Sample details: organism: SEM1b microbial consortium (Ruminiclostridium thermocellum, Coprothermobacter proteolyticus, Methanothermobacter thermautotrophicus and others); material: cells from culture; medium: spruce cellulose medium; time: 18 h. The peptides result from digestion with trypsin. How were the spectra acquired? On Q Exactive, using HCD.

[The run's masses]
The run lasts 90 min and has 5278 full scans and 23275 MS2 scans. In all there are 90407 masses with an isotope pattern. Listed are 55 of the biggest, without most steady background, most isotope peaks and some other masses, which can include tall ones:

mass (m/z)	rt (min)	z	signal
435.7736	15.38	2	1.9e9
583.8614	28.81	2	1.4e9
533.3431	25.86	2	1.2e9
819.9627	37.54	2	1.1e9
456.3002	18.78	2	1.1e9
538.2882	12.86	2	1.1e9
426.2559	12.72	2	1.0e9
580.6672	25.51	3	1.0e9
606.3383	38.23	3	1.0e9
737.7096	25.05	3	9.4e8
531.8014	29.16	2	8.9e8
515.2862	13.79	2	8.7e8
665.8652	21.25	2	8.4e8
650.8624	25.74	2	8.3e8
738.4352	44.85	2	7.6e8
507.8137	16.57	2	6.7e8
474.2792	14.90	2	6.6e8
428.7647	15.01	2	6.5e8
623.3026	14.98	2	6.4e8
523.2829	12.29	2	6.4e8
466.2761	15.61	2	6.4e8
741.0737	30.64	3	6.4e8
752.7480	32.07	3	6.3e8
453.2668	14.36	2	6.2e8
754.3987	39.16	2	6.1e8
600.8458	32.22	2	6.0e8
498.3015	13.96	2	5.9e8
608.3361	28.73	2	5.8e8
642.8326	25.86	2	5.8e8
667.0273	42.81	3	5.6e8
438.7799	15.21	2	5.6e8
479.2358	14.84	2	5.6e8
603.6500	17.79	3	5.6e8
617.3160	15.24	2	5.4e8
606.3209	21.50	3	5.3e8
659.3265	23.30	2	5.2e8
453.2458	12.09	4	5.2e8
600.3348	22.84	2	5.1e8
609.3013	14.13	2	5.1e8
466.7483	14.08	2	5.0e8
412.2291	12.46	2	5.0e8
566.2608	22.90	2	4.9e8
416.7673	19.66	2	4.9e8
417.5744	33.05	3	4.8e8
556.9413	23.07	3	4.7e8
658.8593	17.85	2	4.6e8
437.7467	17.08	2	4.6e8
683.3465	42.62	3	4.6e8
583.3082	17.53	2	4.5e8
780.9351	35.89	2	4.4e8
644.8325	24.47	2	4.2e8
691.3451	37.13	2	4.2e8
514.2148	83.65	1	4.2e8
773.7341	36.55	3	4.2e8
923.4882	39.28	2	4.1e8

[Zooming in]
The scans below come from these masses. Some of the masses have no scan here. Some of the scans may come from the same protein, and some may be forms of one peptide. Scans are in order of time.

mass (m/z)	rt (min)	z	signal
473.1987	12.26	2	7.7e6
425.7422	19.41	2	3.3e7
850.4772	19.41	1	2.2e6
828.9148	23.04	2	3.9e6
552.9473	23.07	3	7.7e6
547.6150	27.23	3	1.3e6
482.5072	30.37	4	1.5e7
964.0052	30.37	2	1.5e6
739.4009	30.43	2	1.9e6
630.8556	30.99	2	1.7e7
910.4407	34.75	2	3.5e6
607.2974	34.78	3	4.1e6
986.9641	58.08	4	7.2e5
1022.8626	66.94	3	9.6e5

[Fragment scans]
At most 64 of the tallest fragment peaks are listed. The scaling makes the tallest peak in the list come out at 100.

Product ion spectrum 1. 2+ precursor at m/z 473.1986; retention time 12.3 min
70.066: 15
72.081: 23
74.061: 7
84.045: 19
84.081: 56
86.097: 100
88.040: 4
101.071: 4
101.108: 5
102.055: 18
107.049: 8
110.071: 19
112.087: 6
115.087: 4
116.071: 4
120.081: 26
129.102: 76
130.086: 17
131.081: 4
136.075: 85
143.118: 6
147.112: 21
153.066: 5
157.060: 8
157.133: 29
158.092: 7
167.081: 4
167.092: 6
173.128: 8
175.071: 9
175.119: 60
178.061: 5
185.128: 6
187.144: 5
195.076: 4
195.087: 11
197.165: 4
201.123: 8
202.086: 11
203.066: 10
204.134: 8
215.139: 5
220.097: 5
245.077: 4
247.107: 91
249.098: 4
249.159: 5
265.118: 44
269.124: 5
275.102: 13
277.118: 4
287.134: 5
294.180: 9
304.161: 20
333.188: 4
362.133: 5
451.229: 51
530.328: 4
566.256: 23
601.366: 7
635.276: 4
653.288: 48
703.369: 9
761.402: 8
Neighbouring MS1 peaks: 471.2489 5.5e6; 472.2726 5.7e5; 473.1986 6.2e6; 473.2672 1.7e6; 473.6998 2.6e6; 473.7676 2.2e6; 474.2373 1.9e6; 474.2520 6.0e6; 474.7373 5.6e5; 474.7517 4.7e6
Fragment assignments: {"136.08": "immonium Y", "175.12": "y1", "451.23": "y3", "653.29": "y5", "265.12": "a2", "120.08": "immonium F", "566.26": "y4", "304.16": "y2", "84.05": "immonium E-H2O", "102.06": "a1", "275.10": "b2-H2O", "158.09": "y1-NH3", "112.09": "immonium R-NH3", "287.13": "y2-NH3", "362.13": "b3-H2O", "88.04": "immonium D", "635.28": "y5-H2O"}
Leading candidate: EYSDFER
Confidence: 0.99

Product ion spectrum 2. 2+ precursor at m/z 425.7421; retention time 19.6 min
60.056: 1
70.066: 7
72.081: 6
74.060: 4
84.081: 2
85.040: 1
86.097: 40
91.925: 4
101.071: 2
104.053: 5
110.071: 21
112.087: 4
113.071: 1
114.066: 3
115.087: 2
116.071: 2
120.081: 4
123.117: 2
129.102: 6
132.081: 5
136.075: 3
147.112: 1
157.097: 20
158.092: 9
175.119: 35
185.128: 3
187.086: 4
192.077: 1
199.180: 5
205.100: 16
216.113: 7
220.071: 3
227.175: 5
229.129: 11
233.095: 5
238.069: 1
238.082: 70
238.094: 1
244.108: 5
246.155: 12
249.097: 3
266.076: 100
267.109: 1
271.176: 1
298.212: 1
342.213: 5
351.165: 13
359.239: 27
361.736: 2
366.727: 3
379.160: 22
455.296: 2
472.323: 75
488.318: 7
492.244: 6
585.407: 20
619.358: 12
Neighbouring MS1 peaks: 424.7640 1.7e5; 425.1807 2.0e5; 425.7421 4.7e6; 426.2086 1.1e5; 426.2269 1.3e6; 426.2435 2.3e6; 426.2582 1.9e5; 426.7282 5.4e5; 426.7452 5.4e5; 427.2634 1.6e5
Fragment assignments: {"472.32": "y4", "86.10": "immonium L/I", "175.12": "y1", "359.24": "y3", "379.16": "b4", "351.17": "a4", "246.16": "y2", "229.13": "y2-NH3", "158.09": "y1-NH3", "492.24": "b5", "342.21": "y3-NH3", "112.09": "immonium R-NH3", "136.08": "immonium Y", "455.30": "y4-NH3", "298.21": "internal LIA"}
Leading candidate: SYAGLIAR
Confidence: 0.95

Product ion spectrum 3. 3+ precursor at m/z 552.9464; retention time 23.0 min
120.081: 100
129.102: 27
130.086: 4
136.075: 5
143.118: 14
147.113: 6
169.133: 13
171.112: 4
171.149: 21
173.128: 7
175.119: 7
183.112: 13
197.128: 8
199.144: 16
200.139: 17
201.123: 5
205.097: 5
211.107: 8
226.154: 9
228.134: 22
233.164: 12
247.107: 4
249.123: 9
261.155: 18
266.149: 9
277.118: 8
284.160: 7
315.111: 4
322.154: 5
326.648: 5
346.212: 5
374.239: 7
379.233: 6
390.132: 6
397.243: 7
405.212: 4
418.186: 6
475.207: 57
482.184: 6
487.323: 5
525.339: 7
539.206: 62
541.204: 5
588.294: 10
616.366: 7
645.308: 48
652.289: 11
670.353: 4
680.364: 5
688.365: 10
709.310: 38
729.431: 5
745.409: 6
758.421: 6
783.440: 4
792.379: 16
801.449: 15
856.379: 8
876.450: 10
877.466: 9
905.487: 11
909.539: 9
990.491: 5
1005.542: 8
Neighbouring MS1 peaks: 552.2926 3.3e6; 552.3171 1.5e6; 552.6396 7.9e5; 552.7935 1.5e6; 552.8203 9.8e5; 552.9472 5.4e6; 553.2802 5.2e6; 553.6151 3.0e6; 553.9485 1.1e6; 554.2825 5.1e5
Fragment assignments: {"120.08": "immonium F", "539.21": "y4", "475.21": "y4-CH4SO", "645.31": "y6-CH4SO", "709.31": "y6", "228.13": "internal GIG", "792.38": "y7-CH4SO", "801.45": "b7", "652.29": "y5", "688.37": "b6", "588.29": "y5-CH4SO", "249.12": "a2", "266.15": "internal PVS-H2O", "856.38": "y7", "1005.54": "b9", "277.12": "b2", "284.16": "internal PVS", "397.24": "internal PVSL", "175.12": "y1", "418.19": "y3-CH4SO", "482.18": "y3", "326.65": "y5²⁺", "322.15": "y2", "783.44": "b7-H2O", "670.35": "b6-H2O", "405.21": "b3"}
Leading candidate: FEKPVSLFGIGC(+57.02)M(+15.99)R
Confidence: 0.99

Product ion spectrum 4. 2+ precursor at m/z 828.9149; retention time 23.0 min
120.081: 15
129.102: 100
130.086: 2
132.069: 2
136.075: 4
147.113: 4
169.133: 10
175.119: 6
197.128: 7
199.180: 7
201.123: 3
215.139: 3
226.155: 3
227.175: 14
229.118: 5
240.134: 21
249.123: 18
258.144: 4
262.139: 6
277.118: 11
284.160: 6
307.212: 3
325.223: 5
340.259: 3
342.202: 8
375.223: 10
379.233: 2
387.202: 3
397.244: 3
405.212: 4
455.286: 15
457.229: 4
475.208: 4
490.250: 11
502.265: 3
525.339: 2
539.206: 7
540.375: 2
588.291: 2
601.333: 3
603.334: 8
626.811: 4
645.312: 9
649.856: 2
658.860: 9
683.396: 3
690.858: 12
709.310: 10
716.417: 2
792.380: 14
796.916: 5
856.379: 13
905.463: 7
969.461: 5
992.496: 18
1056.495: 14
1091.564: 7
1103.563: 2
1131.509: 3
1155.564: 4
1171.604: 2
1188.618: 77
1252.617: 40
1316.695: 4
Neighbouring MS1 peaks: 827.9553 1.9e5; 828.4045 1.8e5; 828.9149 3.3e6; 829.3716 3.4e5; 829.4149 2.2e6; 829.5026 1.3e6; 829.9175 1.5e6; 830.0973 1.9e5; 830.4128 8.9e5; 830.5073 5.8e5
The same neutral mass as scan 3, at another charge and at about the same time. Shared peaks include scan 3's b2, b3, y1, y4, y6 and y7.
Fragment assignments: {"1188.62": "y11-CH4SO", "1252.62": "y11", "249.12": "a2", "992.50": "y9-CH4SO", "120.08": "immonium F", "1056.50": "y9", "792.38": "y7-CH4SO", "856.38": "y7", "690.86": "y12²⁺", "277.12": "b2", "709.31": "y6", "645.31": "y6-CH4SO", "658.86": "y12-CH4SO²⁺", "539.21": "y4", "1091.56": "y10-CH4SO", "905.46": "y8-CH4SO", "284.16": "internal PVS", "175.12": "y1", "969.46": "y8", "796.92": "prec-CH4SO²⁺", "325.22": "internal KPV", "475.21": "y4-CH4SO", "1155.56": "y10", "626.81": "y11²⁺", "405.21": "b3", "601.33": "b5", "387.20": "b3-H2O", "397.24": "internal PVSL", "502.27": "b4", "588.29": "y5-CH4SO"}
Leading candidate: FEKPVSLFGIGC(+57.02)M(+15.99)R
Confidence: 0.99

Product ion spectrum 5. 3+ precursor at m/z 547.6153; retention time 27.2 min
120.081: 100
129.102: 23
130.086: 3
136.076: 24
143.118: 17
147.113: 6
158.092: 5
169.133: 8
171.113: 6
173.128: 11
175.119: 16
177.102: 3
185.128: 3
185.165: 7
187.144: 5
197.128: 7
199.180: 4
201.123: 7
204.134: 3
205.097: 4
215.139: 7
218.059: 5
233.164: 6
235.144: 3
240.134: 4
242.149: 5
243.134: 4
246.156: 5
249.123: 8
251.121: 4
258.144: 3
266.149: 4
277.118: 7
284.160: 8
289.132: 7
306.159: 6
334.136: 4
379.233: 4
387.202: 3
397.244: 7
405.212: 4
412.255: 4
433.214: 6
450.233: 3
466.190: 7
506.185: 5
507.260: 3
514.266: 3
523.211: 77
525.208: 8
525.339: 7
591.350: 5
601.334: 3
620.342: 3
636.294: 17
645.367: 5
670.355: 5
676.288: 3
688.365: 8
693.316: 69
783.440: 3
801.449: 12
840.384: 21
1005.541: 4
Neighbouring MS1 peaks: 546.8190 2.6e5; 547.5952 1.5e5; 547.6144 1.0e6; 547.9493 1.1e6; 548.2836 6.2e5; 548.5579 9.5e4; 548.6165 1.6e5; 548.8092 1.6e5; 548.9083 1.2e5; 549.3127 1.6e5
Relative to scan 4, this peptide measures about 15.99 Da lighter. Recurring here: scan 4's b2, b3, b5 and y1. Shifted by that mass: that scan's y4 to 523.21, y6 to 693.32, y7 to 840.38.
Fragment assignments: {"120.08": "immonium F", "523.21": "y4", "693.32": "y6", "840.38": "y7", "636.29": "y5", "143.12": "internal GI-CO", "175.12": "y1", "801.45": "b7", "173.13": "internal SL-CO", "249.12": "a2", "688.37": "b6", "284.16": "internal PVS", "169.13": "internal PV-CO", "197.13": "internal PV", "277.12": "b2", "397.24": "internal PVSL", "289.13": "y2-NH3", "466.19": "y3", "201.12": "internal SL", "171.11": "internal GI", "306.16": "y2", "670.36": "b6-H2O", "158.09": "y1-NH3", "506.19": "y4-NH3", "218.06": "internal GC(+57.02)", "205.10": "internal FG", "1005.54": "b9", "266.15": "internal PVS-H2O", "405.21": "b3", "412.26": "internal KPVS", "240.13": "internal EK-H2O", "783.44": "b7-H2O", "387.20": "b3-H2O", "676.29": "y6-NH3", "601.33": "b5", "177.10": "internal FG-CO", "258.14": "internal EK"}
Leading candidate: FEKPVSLFGIGC(+57.02)MR
Confidence: 0.99

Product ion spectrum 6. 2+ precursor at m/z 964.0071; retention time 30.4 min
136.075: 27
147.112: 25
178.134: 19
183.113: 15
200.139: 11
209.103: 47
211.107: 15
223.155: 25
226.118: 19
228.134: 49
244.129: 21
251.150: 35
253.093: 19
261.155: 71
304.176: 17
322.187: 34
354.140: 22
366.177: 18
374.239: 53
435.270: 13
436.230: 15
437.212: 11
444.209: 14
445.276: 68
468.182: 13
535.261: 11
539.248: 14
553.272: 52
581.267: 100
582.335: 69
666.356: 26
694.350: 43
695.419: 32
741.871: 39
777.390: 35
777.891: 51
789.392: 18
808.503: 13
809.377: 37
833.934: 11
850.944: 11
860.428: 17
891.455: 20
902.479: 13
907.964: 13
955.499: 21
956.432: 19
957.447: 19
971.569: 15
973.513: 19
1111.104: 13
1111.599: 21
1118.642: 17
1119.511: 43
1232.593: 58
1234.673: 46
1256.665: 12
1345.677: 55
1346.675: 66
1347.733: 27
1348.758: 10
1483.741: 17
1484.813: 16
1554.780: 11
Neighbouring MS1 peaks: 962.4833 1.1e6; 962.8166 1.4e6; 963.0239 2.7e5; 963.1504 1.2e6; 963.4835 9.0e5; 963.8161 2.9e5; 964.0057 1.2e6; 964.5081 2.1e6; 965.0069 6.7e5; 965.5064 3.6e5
Fragment assignments: -
Leading candidate: none found

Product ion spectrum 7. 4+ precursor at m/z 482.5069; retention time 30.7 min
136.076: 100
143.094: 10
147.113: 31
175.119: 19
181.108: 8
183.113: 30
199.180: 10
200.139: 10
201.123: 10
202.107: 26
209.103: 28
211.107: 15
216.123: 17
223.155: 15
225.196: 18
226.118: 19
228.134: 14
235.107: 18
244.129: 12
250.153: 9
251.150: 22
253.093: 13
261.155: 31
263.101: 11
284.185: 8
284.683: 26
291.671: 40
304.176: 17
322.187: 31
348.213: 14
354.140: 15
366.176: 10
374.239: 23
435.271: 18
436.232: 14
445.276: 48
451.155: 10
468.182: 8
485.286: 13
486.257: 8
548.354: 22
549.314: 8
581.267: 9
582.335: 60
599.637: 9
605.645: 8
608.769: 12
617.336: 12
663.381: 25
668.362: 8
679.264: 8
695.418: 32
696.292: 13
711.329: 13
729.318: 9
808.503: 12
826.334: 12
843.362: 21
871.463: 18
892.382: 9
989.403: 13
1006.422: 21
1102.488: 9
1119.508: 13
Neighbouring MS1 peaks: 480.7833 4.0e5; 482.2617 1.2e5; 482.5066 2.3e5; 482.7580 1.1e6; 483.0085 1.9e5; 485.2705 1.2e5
Fragment assignments: -
Leading candidate: not identified

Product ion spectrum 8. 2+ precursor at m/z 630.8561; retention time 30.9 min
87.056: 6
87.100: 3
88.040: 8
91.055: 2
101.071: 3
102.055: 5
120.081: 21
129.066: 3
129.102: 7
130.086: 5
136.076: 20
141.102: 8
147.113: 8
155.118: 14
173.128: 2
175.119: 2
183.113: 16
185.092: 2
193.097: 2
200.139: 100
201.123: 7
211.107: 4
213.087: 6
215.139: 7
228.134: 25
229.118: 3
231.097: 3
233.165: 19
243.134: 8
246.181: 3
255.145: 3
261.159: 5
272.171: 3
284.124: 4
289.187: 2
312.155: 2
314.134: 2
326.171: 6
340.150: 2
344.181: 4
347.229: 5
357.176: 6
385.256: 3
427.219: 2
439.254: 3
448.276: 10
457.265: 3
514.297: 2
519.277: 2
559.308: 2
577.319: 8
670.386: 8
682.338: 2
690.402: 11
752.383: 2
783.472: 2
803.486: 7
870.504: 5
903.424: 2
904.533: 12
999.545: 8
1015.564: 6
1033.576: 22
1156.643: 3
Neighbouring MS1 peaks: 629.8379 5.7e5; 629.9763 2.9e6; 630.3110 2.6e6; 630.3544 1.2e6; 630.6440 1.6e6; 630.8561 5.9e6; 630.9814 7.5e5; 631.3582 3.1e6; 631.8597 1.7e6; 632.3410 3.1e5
Fragment assignments: {"200.14": "a2", "228.13": "b2", "1033.58": "y9", "136.08": "immonium Y", "904.53": "y8", "690.40": "y6", "243.13": "internal LE", "670.39": "b6", "215.14": "internal TL", "803.49": "y7", "87.06": "a1", "213.09": "internal ET-H2O", "1015.56": "y9-H2O", "357.18": "b3", "102.06": "immonium E", "211.11": "b2-NH3", "231.10": "internal ET", "175.12": "y1", "340.15": "b3-NH3"}
Leading candidate: NLETLVGYPVR
Confidence: 0.65

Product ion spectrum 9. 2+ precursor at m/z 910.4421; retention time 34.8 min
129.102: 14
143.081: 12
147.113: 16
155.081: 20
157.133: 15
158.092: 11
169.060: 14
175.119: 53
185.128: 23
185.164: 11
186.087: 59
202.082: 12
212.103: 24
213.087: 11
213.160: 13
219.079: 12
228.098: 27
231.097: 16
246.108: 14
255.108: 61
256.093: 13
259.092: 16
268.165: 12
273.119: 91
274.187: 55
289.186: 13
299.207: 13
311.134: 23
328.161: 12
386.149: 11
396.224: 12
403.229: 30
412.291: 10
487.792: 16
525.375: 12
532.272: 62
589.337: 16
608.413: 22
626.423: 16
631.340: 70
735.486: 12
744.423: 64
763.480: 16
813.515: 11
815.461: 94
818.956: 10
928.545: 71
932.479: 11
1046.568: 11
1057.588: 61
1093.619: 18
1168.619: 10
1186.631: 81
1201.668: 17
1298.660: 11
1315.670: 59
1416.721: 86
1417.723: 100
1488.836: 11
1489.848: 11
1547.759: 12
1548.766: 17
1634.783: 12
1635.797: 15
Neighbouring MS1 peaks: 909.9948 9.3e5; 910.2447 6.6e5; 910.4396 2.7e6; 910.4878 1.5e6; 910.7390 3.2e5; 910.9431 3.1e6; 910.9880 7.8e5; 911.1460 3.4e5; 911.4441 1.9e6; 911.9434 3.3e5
Fragment assignments: {"1417.72": "y12+i", "815.46": "y7", "273.12": "b3", "1416.72": "y12", "1186.63": "y10", "928.55": "y8", "631.34": "y5", "744.42": "y6", "532.27": "y4", "1057.59": "y9", "255.11": "b3-H2O", "186.09": "b2", "1315.67": "y11", "274.19": "y2", "175.12": "y1", "403.23": "y3", "185.13": "internal LA", "1548.77": "y13+i", "231.10": "internal TE", "259.09": "internal EE", "1635.80": "y14+i", "157.13": "internal LA-CO", "169.06": "b2-NH3", "256.09": "b3-NH3", "213.16": "internal LV", "202.08": "internal NS", "1634.78": "y14", "219.08": "internal SM", "1547.76": "y13", "213.09": "internal TE-H2O", "386.15": "b4-H2O", "185.16": "internal LV-CO", "158.09": "a2", "1168.62": "y10-H2O"}
Leading candidate: ANSMTEEELALVEEVR
Confidence: 0.99

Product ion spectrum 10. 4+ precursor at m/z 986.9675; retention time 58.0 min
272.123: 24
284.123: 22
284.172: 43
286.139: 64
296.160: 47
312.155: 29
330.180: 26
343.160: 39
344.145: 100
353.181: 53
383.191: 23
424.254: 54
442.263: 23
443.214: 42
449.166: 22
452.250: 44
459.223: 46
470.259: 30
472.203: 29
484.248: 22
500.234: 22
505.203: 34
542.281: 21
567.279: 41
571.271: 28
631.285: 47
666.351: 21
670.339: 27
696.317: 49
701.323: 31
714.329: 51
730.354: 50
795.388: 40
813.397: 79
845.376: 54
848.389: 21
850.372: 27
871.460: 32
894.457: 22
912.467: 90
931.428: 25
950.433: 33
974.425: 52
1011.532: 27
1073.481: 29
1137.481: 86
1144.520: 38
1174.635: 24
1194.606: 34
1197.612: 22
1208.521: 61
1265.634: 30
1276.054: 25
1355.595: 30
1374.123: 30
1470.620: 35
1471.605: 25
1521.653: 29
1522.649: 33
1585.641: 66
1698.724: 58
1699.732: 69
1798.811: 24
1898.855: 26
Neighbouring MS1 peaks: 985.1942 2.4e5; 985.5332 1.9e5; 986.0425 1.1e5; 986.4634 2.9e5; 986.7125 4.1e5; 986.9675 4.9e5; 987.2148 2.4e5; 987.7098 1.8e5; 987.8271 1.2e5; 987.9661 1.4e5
Fragment assignments: {"344.15": "internal VDE", "912.47": "b9", "1137.48": "y9", "813.40": "b8", "1699.73": "y14+i", "1585.64": "y13", "286.14": "internal VAD", "1208.52": "y10", "1698.72": "y14", "845.38": "y7", "353.18": "b4-H2O", "974.43": "y8", "714.33": "b7", "730.35": "y6", "696.32": "b7-H2O", "296.16": "b3-H2O", "631.29": "y5", "459.22": "internal DPVF", "452.25": "b5-H2O", "284.17": "y2", "443.21": "internal VDEV", "567.28": "b6-H2O", "795.39": "b8-H2O", "343.16": "internal AGVD", "1144.52": "y19²⁺", "1470.62": "y12", "505.20": "internal FDNQ", "1522.65": "y13-CH4SO+i", "701.32": "internal PVFDNQ", "470.26": "b5", "1355.60": "y11", "1073.48": "y9-CH4SO", "1521.65": "y13-CH4SO", "312.16": "internal DPV", "1011.53": "b10", "1898.86": "y16", "272.12": "internal GVD", "383.19": "internal VADP", "442.26": "a5", "484.25": "y4", "894.46": "b9-H2O", "449.17": "internal DDFA", "1197.61": "b12", "284.12": "internal ADP", "666.35": "y6-CH4SO"}
Leading candidate: ELAGVDEVVVADPVFDNQFTVIDDFAYEDVM(+15.99)EAHK isolated at M+2
Confidence: 0.70
Alternatives: ELAGVDEVVVADPVFDN(+0.98)QFTVIDDFAYEDVM(+15.99)EAHK isolated at M+1 [0.20]
The 1 Da shift has two readings: isotope or deamidation.

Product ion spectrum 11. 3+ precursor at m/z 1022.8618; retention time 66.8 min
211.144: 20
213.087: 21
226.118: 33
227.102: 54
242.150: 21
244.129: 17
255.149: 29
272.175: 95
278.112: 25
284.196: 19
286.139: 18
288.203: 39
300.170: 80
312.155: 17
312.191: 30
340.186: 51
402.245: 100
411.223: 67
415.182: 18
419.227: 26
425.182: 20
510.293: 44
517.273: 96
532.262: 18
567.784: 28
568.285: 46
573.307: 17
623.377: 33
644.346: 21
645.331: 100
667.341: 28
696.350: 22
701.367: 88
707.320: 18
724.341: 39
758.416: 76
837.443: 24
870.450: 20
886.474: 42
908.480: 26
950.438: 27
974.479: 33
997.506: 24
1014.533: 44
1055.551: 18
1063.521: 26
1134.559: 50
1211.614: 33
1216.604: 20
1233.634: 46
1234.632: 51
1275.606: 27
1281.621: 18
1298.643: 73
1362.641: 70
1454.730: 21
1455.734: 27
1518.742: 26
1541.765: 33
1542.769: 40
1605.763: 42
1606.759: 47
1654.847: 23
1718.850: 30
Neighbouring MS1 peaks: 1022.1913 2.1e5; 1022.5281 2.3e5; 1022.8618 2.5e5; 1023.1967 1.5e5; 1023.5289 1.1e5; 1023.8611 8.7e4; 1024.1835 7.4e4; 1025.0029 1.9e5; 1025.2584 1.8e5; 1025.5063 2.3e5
Fragment assignments: {"402.25": "y3", "517.27": "y4", "272.18": "a2", "300.17": "b2", "411.22": "internal PEIA", "340.19": "internal PEI", "1234.63": "b10+i", "1134.56": "b9", "1233.63": "b10", "510.29": "internal PEIAV", "724.34": "b5", "288.20": "y2", "623.38": "internal PEIAVI", "226.12": "internal SGV-H2O", "950.44": "b7", "1063.52": "b8", "696.35": "a5", "425.18": "internal YNF", "1216.60": "b10-NH3", "284.20": "internal IAV", "707.32": "b5-NH3", "244.13": "internal SGV"}
Leading candidate: WLYNFPEIAVILSGVSNM(+15.99)EQLKDNLR isolated at M+1
Confidence: 0.90

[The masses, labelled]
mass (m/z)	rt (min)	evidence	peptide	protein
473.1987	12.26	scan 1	EYSDFER	NADP-dependent oxidoreductase domain protein (L7VMX5)
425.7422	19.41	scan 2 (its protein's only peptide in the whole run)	SYAGLIAR	smc (rests on one peptide)
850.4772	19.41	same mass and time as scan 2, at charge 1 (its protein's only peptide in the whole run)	SYAGLIAR	smc (rests on one peptide)
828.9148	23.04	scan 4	FEKPVSLFGIGC(+57.02)M(+15.99)R	NADP-dependent oxidoreductase domain protein (L7VMX5)
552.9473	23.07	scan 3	FEKPVSLFGIGC(+57.02)M(+15.99)R	NADP-dependent oxidoreductase domain protein (L7VMX5)
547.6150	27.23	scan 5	FEKPVSLFGIGC(+57.02)MR	NADP-dependent oxidoreductase domain protein (L7VMX5)
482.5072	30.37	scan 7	unknown	-
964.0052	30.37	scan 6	unknown	-
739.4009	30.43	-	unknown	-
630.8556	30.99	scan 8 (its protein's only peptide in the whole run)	NLETLVGYPVR (uncertain)	Polysaccharide deacetylase (L7VIF6), if the peptide is right (rests on one peptide)
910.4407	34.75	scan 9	ANSMTEEELALVEEVR	NADP-dependent oxidoreductase domain protein (L7VMX5)
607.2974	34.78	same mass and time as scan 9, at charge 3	ANSMTEEELALVEEVR	NADP-dependent oxidoreductase domain protein (L7VMX5)
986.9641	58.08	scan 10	ELAGVDEVVVADPVFDNQFTVIDDFAYEDVM(+15.99)EAHK isolated at M+2 (uncertain)	a variant or close relative of hmd
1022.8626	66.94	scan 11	WLYNFPEIAVILSGVSNM(+15.99)EQLKDNLR isolated at M+1	NADP-dependent oxidoreductase domain protein (L7VMX5)

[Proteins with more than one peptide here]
- Scans 1, 3, 4, 5, 9 and 11: 4 peptides of NADP-dependent oxidoreductase domain protein (Cst_c10160, L7VMX5, Thermoclostridium stercorarium). These scans cover residues 9-22, 94-100, 241-266 and 273-288 of its 380 residues.